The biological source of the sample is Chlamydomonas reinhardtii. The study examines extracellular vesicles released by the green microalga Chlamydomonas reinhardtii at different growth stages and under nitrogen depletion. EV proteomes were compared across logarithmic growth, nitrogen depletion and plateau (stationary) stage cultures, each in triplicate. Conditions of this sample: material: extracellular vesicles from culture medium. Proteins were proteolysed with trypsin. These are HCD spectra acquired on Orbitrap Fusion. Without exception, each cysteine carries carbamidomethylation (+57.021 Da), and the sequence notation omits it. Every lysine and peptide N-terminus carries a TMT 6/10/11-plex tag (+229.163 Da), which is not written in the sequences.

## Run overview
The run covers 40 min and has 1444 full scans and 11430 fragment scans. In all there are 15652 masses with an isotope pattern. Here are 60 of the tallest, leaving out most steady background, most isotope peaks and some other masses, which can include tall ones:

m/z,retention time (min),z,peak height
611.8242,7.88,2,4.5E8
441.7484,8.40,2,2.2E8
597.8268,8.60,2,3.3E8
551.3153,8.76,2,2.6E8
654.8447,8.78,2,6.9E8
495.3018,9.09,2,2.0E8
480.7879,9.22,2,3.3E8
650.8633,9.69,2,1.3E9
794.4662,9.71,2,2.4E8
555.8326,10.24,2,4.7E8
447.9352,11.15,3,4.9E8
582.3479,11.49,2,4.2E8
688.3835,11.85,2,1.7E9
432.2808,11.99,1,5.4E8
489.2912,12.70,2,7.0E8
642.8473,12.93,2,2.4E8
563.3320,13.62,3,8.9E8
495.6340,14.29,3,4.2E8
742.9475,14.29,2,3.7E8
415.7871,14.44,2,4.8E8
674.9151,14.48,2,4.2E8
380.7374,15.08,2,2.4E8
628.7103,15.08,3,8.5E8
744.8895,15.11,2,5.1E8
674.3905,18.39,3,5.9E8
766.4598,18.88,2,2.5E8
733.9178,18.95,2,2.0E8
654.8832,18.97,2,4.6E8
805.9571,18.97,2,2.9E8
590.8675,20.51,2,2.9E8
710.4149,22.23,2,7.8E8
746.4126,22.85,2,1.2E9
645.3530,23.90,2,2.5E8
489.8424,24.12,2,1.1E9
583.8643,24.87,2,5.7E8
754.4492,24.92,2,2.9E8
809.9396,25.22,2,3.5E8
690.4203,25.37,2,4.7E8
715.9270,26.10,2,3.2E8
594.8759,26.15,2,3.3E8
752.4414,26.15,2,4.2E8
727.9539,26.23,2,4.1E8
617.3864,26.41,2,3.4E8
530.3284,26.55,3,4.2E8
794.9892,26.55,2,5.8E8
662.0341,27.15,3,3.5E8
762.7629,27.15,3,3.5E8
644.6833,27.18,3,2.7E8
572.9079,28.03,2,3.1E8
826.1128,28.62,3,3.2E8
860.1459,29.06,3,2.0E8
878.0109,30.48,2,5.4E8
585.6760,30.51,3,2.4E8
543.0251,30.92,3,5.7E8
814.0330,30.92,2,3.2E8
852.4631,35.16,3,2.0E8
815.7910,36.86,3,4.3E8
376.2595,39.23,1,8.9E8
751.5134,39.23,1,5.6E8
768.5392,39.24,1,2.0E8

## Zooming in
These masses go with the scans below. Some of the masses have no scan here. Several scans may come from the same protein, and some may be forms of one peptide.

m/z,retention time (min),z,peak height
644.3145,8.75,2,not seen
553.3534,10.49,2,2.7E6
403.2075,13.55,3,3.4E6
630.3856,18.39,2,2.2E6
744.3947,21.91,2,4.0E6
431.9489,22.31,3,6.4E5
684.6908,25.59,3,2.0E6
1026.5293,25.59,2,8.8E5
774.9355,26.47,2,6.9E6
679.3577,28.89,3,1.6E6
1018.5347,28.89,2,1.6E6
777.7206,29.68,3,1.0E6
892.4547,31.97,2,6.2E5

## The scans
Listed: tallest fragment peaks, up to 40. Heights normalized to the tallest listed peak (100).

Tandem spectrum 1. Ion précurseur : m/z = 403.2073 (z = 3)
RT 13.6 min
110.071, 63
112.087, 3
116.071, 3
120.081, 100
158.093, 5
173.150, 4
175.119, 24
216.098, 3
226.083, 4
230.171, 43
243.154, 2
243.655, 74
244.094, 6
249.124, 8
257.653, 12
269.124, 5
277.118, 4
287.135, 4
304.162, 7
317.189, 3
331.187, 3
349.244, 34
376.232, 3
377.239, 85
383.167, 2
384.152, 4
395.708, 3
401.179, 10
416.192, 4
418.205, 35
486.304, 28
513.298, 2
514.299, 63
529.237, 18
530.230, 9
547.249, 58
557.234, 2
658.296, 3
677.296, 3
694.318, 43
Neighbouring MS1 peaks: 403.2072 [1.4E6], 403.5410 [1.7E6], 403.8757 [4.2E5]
Putative peptide: FHFENER
Probability: 99%
Competing matches: none close
Protein: Intraflagellar transport protein 172 (IFT172, Q5DM57)
Fragment annotation:
110.071, 63 <H immonium>
112.087, 3 <R-NH3 immonium>
116.071, 3 <?>
120.081, 100 <F immonium>
158.093, 5 <y1-NH3>
173.150, 4 <?>
175.119, 24 <y1>
216.098, 3 <EN-CO internal>
226.083, 4 <EN-H2O internal>
230.171, 43 <whole tag>
243.154, 2 <?>
243.655, 74 <?>
244.094, 6 <EN internal>
249.124, 8 <FE-CO internal>
257.653, 12 <b2(2+)>
269.124, 5 <?>
277.118, 4 <FE internal>
287.135, 4 <y2-NH3>
304.162, 7 <y2>
317.189, 3 <?>
331.187, 3 <b3(2+)>
349.244, 34 <a1>
376.232, 3 <?>
377.239, 85 <b1>
383.167, 2 <?>
384.152, 4 <?>
395.708, 3 <b4(2+)>
401.179, 10 <y3-NH3>
416.192, 4 <y6(2+)>
418.205, 35 <y3>
486.304, 28 <a2>
513.298, 2 <?>
514.299, 63 <b2>
529.237, 18 <y4-H2O>
530.230, 9 <?>
547.249, 58 <y4>
557.234, 2 <?>
658.296, 3 <?>
677.296, 3 <y5-NH3>
694.318, 43 <y5>

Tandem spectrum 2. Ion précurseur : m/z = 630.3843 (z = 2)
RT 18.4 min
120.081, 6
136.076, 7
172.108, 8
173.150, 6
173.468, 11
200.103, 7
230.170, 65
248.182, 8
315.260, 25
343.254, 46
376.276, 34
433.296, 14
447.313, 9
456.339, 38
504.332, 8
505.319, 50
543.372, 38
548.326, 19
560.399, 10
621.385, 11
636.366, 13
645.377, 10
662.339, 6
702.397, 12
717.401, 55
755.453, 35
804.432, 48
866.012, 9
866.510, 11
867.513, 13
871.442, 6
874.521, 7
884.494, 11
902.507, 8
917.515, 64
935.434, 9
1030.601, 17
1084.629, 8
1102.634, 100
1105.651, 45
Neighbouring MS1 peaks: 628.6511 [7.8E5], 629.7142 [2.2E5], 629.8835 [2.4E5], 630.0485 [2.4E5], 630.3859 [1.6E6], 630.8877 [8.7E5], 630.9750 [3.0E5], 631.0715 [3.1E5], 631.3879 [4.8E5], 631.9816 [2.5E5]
Putative peptide: ILSPDEK
Probability: 75%
Competing matches: something unlisted, probability 25%
Protein: DNA-directed RNA polymerases I, II, and III subunit RPABC1 (CHLRE_09g403219v5, A0A2K3DF68), if the peptide is right
Fragment annotation:
120.081, 6 <?>
136.076, 7 <?>
172.108, 8 <?>
173.150, 6 <?>
173.468, 11 <?>
200.103, 7 <?>
230.170, 65 <whole tag>
248.182, 8 <?>
315.260, 25 <a1>
343.254, 46 <b1>
376.276, 34 <y1>
433.296, 14 <?>
447.313, 9 <?>
456.339, 38 <b2>
504.332, 8 <?>
505.319, 50 <y2>
543.372, 38 <b3>
548.326, 19 <?>
560.399, 10 <?>
621.385, 11 <precursor-H2O(2+)>
636.366, 13 <?>
645.377, 10 <?>
662.339, 6 <?>
702.397, 12 <?>
717.401, 55 <y4>
755.453, 35 <b5>
804.432, 48 <y5>
866.012, 9 <?>
866.510, 11 <?>
867.513, 13 <?>
871.442, 6 <?>
874.521, 7 <?>
884.494, 11 <b6>
902.507, 8 <?>
917.515, 64 <y6>
935.434, 9 <?>
1030.601, 17 <?>
1084.629, 8 <?>
1102.634, 100 <?>
1105.651, 45 <?>

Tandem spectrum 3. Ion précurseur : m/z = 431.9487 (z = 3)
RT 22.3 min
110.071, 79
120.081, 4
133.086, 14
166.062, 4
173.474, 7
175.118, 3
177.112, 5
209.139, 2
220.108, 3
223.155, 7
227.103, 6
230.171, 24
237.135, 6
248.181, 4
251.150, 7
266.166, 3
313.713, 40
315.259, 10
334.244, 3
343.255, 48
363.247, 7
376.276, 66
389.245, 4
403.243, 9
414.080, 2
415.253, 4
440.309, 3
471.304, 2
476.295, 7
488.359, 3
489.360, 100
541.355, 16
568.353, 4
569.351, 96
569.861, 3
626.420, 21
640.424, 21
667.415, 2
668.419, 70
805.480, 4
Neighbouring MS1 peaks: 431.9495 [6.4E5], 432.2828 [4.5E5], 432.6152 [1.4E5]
Putative peptide: LPEVHLK
Probability: 99%
Competing matches: none close
Protein: Intraflagellar transport protein 172 (IFT172, Q5DM57)
Fragment annotation:
110.071, 79 <H immonium>
120.081, 4 <?>
133.086, 14 <?>
166.062, 4 <?>
173.474, 7 <?>
175.118, 3 <?>
177.112, 5 <?>
209.139, 2 <VH-CO internal>
220.108, 3 <?>
223.155, 7 <HL-CO internal>
227.103, 6 <PE internal>
230.171, 24 <whole tag>
237.135, 6 <VH internal>
248.181, 4 <?>
251.150, 7 <HL internal>
266.166, 3 <?>
313.713, 40 <y3(2+)>
315.259, 10 <a1>
334.244, 3 <?>
343.255, 48 <b1>
363.247, 7 <y4(2+)>
376.276, 66 <y1>
389.245, 4 <?>
403.243, 9 <b5(2+)>
414.080, 2 <?>
415.253, 4 <?>
440.309, 3 <b2>
471.304, 2 <?>
476.295, 7 <y6(2+)>
488.359, 3 <?>
489.360, 100 <y2>
541.355, 16 <a3>
568.353, 4 <?>
569.351, 96 <b3>
569.861, 3 <?>
626.420, 21 <y3>
640.424, 21 <a4>
667.415, 2 <?>
668.419, 70 <b4>
805.480, 4 <b5>

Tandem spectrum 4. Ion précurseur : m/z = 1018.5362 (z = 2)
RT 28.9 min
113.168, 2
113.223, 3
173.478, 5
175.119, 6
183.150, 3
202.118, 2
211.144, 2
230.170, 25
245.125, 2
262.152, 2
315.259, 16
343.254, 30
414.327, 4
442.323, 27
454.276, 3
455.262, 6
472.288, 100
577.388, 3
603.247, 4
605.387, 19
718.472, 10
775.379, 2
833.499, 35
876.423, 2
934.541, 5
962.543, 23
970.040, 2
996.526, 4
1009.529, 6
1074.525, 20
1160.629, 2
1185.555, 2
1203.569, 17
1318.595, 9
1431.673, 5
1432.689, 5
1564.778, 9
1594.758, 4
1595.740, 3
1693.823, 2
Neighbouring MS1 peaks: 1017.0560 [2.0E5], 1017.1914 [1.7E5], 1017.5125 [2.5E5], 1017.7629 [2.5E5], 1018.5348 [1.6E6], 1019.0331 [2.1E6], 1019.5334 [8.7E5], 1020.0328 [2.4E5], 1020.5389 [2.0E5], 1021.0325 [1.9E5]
Putative peptide: IVYLDEPTTGMDPISR
Probability: 99%
Competing matches: none close
Protein: ABC transporter domain-containing protein (CHLRE_14g613950v5, A0A2K3CXF5)
Fragment annotation:
113.168, 2 <?>
113.223, 3 <?>
173.478, 5 <?>
175.119, 6 <y1>
183.150, 3 <PI-CO internal>
202.118, 2 <?>
211.144, 2 <PI internal>
230.170, 25 <whole tag>
245.125, 2 <y2-NH3>
262.152, 2 <y2>
315.259, 16 <a1>
343.254, 30 <b1>
414.327, 4 <a2>
442.323, 27 <b2>
454.276, 3 <y4-H2O>
455.262, 6 <y4-NH3>
472.288, 100 <y4>
577.388, 3 <a3>
603.247, 4 <PTTGMD internal>
605.387, 19 <b3>
718.472, 10 <b4>
775.379, 2 <y7>
833.499, 35 <b5>
876.423, 2 <y8>
934.541, 5 <a6>
962.543, 23 <b6>
970.040, 2 <?>
996.526, 4 <?>
1009.529, 6 <precursor-H2O(2+)>
1074.525, 20 <y10>
1160.629, 2 <?>
1185.555, 2 <y11-H2O>
1203.569, 17 <y11>
1318.595, 9 <y12>
1431.673, 5 <y13>
1432.689, 5 <?>
1564.778, 9 <b12>
1594.758, 4 <?>
1595.740, 3 <?>
1693.823, 2 <y15>

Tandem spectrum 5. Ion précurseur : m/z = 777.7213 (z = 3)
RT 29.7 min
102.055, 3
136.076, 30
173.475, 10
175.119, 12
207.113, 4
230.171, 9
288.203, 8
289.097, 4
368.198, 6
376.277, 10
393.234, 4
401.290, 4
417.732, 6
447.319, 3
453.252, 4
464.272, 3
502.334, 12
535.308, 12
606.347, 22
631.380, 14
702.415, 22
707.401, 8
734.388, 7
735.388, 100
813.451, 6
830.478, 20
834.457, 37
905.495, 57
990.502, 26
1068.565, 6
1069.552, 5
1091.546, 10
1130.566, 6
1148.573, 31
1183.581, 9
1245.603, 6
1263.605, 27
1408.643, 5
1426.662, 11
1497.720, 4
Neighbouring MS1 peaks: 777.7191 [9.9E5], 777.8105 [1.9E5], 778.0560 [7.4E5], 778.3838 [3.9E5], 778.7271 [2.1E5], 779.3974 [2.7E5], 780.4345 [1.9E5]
Putative peptide: YAAAEVAYDGTCQAETLLR
Probability: 99%
Competing matches: none close
Protein: Uncharacterized protein (CHLRE_06g298880v5, A0A2K3DQT5)
Fragment annotation:
102.055, 3 <E immonium>
136.076, 30 <Y immonium>
173.475, 10 <?>
175.119, 12 <y1>
207.113, 4 <?>
230.171, 9 <whole tag>
288.203, 8 <y2>
289.097, 4 <CQ internal>
368.198, 6 <?>
376.277, 10 <?>
393.234, 4 <b1>
401.290, 4 <y3>
417.732, 6 <?>
447.319, 3 <?>
453.252, 4 <?>
464.272, 3 <b2>
502.334, 12 <y4>
535.308, 12 <b3>
606.347, 22 <b4>
631.380, 14 <y5>
702.415, 22 <y6>
707.401, 8 <?>
734.388, 7 <?>
735.388, 100 <b5>
813.451, 6 <y7-NH3>
830.478, 20 <y7>
834.457, 37 <b6>
905.495, 57 <b7>
990.502, 26 <y8>
1068.565, 6 <b8>
1069.552, 5 <?>
1091.546, 10 <y9>
1130.566, 6 <y10-H2O>
1148.573, 31 <y10>
1183.581, 9 <b9>
1245.603, 6 <y11-H2O>
1263.605, 27 <y11>
1408.643, 5 <y12-H2O>
1426.662, 11 <y12>
1497.720, 4 <?>

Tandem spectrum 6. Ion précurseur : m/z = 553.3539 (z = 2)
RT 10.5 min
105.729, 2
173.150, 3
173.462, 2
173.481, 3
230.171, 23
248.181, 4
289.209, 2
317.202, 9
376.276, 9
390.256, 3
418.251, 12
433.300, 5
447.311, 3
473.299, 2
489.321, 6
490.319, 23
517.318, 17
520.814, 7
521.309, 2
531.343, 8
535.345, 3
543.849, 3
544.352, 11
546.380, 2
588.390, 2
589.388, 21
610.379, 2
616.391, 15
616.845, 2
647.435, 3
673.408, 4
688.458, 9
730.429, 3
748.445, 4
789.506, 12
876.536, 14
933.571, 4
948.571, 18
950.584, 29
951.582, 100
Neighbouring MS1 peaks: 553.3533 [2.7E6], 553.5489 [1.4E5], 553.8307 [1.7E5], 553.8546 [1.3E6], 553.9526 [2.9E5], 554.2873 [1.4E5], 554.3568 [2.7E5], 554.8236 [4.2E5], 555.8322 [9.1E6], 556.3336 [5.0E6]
Putative peptide: STVVGGK
Probability: 99%
Competing matches: none close
Protein: Fe2OG dioxygenase domain-containing protein (CHLRE_02g084450v5, A0A2K3E0R9)
Fragment annotation:
105.729, 2 <?>
173.150, 3 <?>
173.462, 2 <?>
173.481, 3 <?>
230.171, 23 <whole tag>
248.181, 4 <?>
289.209, 2 <a1>
317.202, 9 <b1>
376.276, 9 <y1>
390.256, 3 <a2>
418.251, 12 <b2>
433.300, 5 <y2>
447.311, 3 <?>
473.299, 2 <?>
489.321, 6 <a3>
490.319, 23 <y3>
517.318, 17 <b3>
520.814, 7 <?>
521.309, 2 <?>
531.343, 8 <?>
535.345, 3 <?>
543.849, 3 <?>
544.352, 11 <precursor-H2O(2+)>
546.380, 2 <?>
588.390, 2 <a4>
589.388, 21 <y4>
610.379, 2 <?>
616.391, 15 <b4>
616.845, 2 <?>
647.435, 3 <?>
673.408, 4 <b5>
688.458, 9 <y5>
730.429, 3 <b6>
748.445, 4 <?>
789.506, 12 <y6>
876.536, 14 <?>
933.571, 4 <?>
948.571, 18 <?>
950.584, 29 <?>
951.582, 100 <?>

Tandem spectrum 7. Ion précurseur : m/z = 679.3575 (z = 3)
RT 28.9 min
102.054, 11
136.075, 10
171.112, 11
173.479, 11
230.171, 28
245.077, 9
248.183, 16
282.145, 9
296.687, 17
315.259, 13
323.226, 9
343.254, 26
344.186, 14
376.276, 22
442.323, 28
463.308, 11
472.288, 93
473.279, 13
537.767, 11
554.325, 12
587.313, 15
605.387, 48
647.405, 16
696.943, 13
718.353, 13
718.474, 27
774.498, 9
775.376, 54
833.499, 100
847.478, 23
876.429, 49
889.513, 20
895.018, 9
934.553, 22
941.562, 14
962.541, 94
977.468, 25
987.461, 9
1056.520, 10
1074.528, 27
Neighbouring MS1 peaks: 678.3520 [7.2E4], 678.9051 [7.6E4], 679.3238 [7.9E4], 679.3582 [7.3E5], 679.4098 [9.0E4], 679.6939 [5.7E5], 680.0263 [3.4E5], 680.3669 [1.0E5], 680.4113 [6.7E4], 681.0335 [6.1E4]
Same neutral mass as scan 4, in a different charge state and at about the same time. Recurring here: that scan's b3, b4, b5, b6, y4, y7, y8 and y10.
Putative peptide: IVYLDEPTTGMDPISR
Probability: 99%
Competing matches: none close
Protein: ABC transporter domain-containing protein (CHLRE_14g613950v5, A0A2K3CXF5)
Fragment annotation:
102.054, 11 <E immonium>
136.075, 10 <Y immonium>
171.112, 11 <?>
173.479, 11 <?>
230.171, 28 <whole tag>
245.077, 9 <DE internal>
248.183, 16 <?>
282.145, 9 <?>
296.687, 17 <?>
315.259, 13 <a1>
323.226, 9 <?>
343.254, 26 <b1>
344.186, 14 <?>
376.276, 22 <?>
442.323, 28 <b2>
463.308, 11 <?>
472.288, 93 <y4>
473.279, 13 <?>
537.767, 11 <y10(2+)>
554.325, 12 <?>
587.313, 15 <y5>
605.387, 48 <b3>
647.405, 16 <?>
696.943, 13 <?>
718.353, 13 <y6>
718.474, 27 <b4>
774.498, 9 <?>
775.376, 54 <y7>
833.499, 100 <b5>
847.478, 23 <?>
876.429, 49 <y8>
889.513, 20 <?>
895.018, 9 <?>
934.553, 22 <?>
941.562, 14 <?>
962.541, 94 <b6>
977.468, 25 <y9>
987.461, 9 <?>
1056.520, 10 <y10-H2O>
1074.528, 27 <y10>

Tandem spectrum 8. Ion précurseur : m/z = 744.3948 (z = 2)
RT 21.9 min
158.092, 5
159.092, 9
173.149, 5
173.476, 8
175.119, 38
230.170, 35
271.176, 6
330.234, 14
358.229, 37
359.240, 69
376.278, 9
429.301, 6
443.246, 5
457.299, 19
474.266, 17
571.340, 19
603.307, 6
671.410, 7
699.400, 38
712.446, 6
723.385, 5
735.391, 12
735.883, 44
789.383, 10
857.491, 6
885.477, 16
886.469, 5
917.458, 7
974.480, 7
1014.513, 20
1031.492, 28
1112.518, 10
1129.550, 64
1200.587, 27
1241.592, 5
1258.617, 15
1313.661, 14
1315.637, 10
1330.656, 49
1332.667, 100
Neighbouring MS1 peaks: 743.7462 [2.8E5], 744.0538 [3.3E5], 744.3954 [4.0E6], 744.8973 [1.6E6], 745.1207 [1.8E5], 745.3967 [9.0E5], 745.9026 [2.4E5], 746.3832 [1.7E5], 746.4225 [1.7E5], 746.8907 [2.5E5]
Putative peptide: QVNQWEDALR
Probability: 99%
Competing matches: none close
Protein: Intraflagellar transport protein 172 (IFT172, Q5DM57)
Fragment annotation:
158.092, 5 <y1-NH3>
159.092, 9 <W immonium>
173.149, 5 <?>
173.476, 8 <?>
175.119, 38 <y1>
230.170, 35 <whole tag>
271.176, 6 <y2-NH3>
330.234, 14 <a1>
358.229, 37 <b1>
359.240, 69 <y3>
376.278, 9 <?>
429.301, 6 <a2>
443.246, 5 <?>
457.299, 19 <b2>
474.266, 17 <y4>
571.340, 19 <b3>
603.307, 6 <y5>
671.410, 7 <?>
699.400, 38 <b4>
712.446, 6 <?>
723.385, 5 <?>
735.391, 12 <precursor-H2O(2+)>
735.883, 44 <precursor-NH3(2+)>
789.383, 10 <y6>
857.491, 6 <?>
885.477, 16 <b5>
886.469, 5 <?>
917.458, 7 <y7>
974.480, 7 <?>
1014.513, 20 <b6>
1031.492, 28 <y8>
1112.518, 10 <b7-NH3>
1129.550, 64 <b7>
1200.587, 27 <b8>
1241.592, 5 <?>
1258.617, 15 <?>
1313.661, 14 <b9>
1315.637, 10 <?>
1330.656, 49 <?>
1332.667, 100 <?>

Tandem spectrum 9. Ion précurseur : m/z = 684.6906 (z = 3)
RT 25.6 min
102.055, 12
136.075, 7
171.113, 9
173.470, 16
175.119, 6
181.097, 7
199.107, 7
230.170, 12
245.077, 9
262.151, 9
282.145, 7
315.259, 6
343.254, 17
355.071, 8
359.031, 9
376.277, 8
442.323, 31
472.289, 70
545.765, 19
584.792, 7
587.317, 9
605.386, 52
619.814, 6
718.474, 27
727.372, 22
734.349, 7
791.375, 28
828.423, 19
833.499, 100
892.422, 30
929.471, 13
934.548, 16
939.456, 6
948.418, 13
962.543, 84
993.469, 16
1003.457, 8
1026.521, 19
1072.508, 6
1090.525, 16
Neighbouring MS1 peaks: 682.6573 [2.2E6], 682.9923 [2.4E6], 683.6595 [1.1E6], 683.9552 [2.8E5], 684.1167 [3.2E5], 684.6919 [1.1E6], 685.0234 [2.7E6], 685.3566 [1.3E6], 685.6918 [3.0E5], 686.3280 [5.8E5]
Compared with scan 4, the neutral mass is about 15.99 Da heavier. Shared peaks include scan 4's b2, b3, b4, b5, b6, y1, y2 and y4. Moved by the same mass: that scan's y7 to 791.375, y8 to 892.422, y10 to 1090.525.
Putative peptide: IVYLDEPTTGM[+15.9949]DPISR
Probability: 99%
Competing matches: none close
Protein: ABC transporter domain-containing protein (CHLRE_14g613950v5, A0A2K3CXF5)
Fragment annotation:
102.055, 12 <E immonium>
136.075, 7 <Y immonium>
171.113, 9 <PT-CO internal>
173.470, 16 <?>
175.119, 6 <y1>
181.097, 7 <PT-H2O internal>
199.107, 7 <PT internal>
230.170, 12 <whole tag>
245.077, 9 <DE internal>
262.151, 9 <y2>
282.145, 7 <?>
315.259, 6 <a1>
343.254, 17 <b1>
355.071, 8 <?>
359.031, 9 <?>
376.277, 8 <?>
442.323, 31 <b2>
472.289, 70 <y4>
545.765, 19 <y10(2+)>
584.792, 7 <?>
587.317, 9 <y5>
605.386, 52 <b3>
619.814, 6 <?>
718.474, 27 <b4>
727.372, 22 <y7-CH4SO>
734.349, 7 <y6>
791.375, 28 <y7>
828.423, 19 <y8-CH4SO>
833.499, 100 <b5>
892.422, 30 <y8>
929.471, 13 <y9-CH4SO>
934.548, 16 <a6>
939.456, 6 <?>
948.418, 13 <?>
962.543, 84 <b6>
993.469, 16 <y9>
1003.457, 8 <?>
1026.521, 19 <y10-CH4SO>
1072.508, 6 <y10-H2O>
1090.525, 16 <y10>

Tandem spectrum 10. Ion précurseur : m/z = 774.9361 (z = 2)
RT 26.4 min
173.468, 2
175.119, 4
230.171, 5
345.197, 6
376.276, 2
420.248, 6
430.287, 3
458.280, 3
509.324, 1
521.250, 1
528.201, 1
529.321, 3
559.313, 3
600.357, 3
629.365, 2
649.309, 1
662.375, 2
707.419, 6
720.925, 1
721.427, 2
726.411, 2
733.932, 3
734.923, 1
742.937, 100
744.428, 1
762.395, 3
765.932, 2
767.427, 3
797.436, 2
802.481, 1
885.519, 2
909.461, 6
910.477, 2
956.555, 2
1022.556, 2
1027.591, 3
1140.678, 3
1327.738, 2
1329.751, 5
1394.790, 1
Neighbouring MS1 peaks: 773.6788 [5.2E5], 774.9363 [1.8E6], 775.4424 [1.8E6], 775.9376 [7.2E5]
Putative peptide: DIAAM[+15.9949]NLTSVLR
Probability: 90%
Competing matches: none close
Protein: Intraflagellar transport protein 172 (IFT172, Q5DM57)
Fragment annotation:
173.468, 2 <?>
175.119, 4 <y1>
230.171, 5 <whole tag>
345.197, 6 <b1>
376.276, 2 <?>
420.248, 6 <?>
430.287, 3 <a2>
458.280, 3 <b2>
509.324, 1 <?>
521.250, 1 <?>
528.201, 1 <?>
529.321, 3 <b3>
559.313, 3 <?>
600.357, 3 <b4>
629.365, 2 <?>
649.309, 1 <?>
662.375, 2 <?>
707.419, 6 <?>
720.925, 1 <?>
721.427, 2 <?>
726.411, 2 <?>
733.932, 3 <?>
734.923, 1 <?>
742.937, 100 <precursor-CH4SO(2+)>
744.428, 1 <?>
762.395, 3 <?>
765.932, 2 <precursor-H2O(2+)>
767.427, 3 <?>
797.436, 2 <b6-CH4SO>
802.481, 1 <y7>
885.519, 2 <y8-CH4SO>
909.461, 6 <?>
910.477, 2 <?>
956.555, 2 <y9-CH4SO>
1022.556, 2 <?>
1027.591, 3 <y10-CH4SO>
1140.678, 3 <y11-CH4SO>
1327.738, 2 <?>
1329.751, 5 <?>
1394.790, 1 <?>

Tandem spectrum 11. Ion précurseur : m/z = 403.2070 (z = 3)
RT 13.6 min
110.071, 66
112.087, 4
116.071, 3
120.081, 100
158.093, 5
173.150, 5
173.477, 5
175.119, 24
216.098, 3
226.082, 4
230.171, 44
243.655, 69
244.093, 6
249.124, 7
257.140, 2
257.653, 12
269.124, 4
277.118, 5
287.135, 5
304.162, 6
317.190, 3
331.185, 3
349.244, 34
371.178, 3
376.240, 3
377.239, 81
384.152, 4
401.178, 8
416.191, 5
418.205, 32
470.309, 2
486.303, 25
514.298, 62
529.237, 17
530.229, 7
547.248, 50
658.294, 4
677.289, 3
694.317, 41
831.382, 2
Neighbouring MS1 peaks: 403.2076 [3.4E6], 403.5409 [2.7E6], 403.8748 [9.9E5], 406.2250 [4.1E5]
The same precursor as scan 1 and at about the same time. Shared peaks include scan 1's b2(2+), b3(2+), y1, y2, y3, y4, y5 and y6(2+).
Putative peptide: FHFENER
Probability: 99%
Competing matches: none close
Protein: Intraflagellar transport protein 172 (IFT172, Q5DM57)
Fragment annotation:
110.071, 66 <H immonium>
112.087, 4 <R-NH3 immonium>
116.071, 3 <?>
120.081, 100 <F immonium>
158.093, 5 <y1-NH3>
173.150, 5 <?>
173.477, 5 <?>
175.119, 24 <y1>
216.098, 3 <EN-CO internal>
226.082, 4 <EN-H2O internal>
230.171, 44 <whole tag>
243.655, 69 <?>
244.093, 6 <EN internal>
249.124, 7 <FE-CO internal>
257.140, 2 <?>
257.653, 12 <b2(2+)>
269.124, 4 <?>
277.118, 5 <FE internal>
287.135, 5 <y2-NH3>
304.162, 6 <y2>
317.190, 3 <?>
331.185, 3 <b3(2+)>
349.244, 34 <a1>
371.178, 3 <?>
376.240, 3 <?>
377.239, 81 <b1>
384.152, 4 <?>
401.178, 8 <y3-NH3>
416.191, 5 <y6(2+)>
418.205, 32 <y3>
470.309, 2 <?>
486.303, 25 <a2>
514.298, 62 <b2>
529.237, 17 <y4-H2O>
530.229, 7 <?>
547.248, 50 <y4>
658.294, 4 <?>
677.289, 3 <y5-NH3>
694.317, 41 <y5>
831.382, 2 <y6>

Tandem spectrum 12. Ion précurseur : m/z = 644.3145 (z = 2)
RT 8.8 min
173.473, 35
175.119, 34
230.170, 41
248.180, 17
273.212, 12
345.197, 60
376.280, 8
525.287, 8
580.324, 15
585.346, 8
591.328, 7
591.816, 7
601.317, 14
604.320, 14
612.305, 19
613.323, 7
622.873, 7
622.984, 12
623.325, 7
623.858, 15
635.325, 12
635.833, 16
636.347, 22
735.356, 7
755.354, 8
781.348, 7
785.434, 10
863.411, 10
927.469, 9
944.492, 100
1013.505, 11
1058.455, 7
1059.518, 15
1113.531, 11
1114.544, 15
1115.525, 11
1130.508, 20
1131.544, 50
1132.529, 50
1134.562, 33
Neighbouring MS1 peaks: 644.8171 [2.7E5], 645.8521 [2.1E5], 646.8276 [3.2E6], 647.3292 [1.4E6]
Putative peptide: SSEAMQSYR
Probability: 90%
Competing matches: none close
Protein: Intraflagellar transport protein 172 (IFT172, Q5DM57)
Fragment annotation:
173.473, 35 <?>
175.119, 34 <y1>
230.170, 41 <whole tag>
248.180, 17 <?>
273.212, 12 <?>
345.197, 60 <?>
376.280, 8 <?>
525.287, 8 <?>
580.324, 15 <?>
585.346, 8 <?>
591.328, 7 <?>
591.816, 7 <?>
601.317, 14 <?>
604.320, 14 <b4>
612.305, 19 <?>
613.323, 7 <?>
622.873, 7 <?>
622.984, 12 <?>
623.325, 7 <?>
623.858, 15 <?>
635.325, 12 <?>
635.833, 16 <?>
636.347, 22 <?>
735.356, 7 <b5>
755.354, 8 <y6>
781.348, 7 <?>
785.434, 10 <?>
863.411, 10 <b6>
927.469, 9 <?>
944.492, 100 <?>
1013.505, 11 <?>
1058.455, 7 <?>
1059.518, 15 <?>
1113.531, 11 <?>
1114.544, 15 <?>
1115.525, 11 <?>
1130.508, 20 <?>
1131.544, 50 <?>
1132.529, 50 <?>
1134.562, 33 <?>

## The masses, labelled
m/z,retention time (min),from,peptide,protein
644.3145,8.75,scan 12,SSEAMQSYR,IFT172
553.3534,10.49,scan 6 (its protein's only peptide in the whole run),STVVGGK,Fe2OG dioxygenase domain-containing protein (A0A2K3E0R9) (rests on one peptide)
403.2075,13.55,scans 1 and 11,FHFENER,IFT172
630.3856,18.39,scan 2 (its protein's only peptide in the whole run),ILSPDEK (uncertain),"DNA-directed RNA polymerases I, II, and III subunit RPABC1 (A0A2K3DF68), if the peptide is right (rests on one peptide)"
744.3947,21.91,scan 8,QVNQWEDALR,IFT172
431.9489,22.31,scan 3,LPEVHLK,IFT172
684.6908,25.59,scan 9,IVYLDEPTTGM[+15.9949]DPISR,ABC transporter domain-containing protein (A0A2K3CXF5)
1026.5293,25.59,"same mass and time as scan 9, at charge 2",IVYLDEPTTGM[+15.9949]DPISR,ABC transporter domain-containing protein (A0A2K3CXF5)
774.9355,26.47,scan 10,DIAAM[+15.9949]NLTSVLR,IFT172
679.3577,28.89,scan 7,IVYLDEPTTGMDPISR,ABC transporter domain-containing protein (A0A2K3CXF5)
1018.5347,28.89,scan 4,IVYLDEPTTGMDPISR,ABC transporter domain-containing protein (A0A2K3CXF5)
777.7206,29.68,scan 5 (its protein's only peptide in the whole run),YAAAEVAYDGTCQAETLLR,Uncharacterized protein (A0A2K3DQT5) (rests on one peptide)
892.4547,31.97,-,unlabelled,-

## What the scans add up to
- Scans 1, 3, 8, 10, 11 and 12: 5 peptides of Intraflagellar transport protein 172 (IFT172, Q5DM57). These scans cover residues 404-410, 829-837, 1073-1082, 1147-1153 and 1566-1577 of its 1755 residues.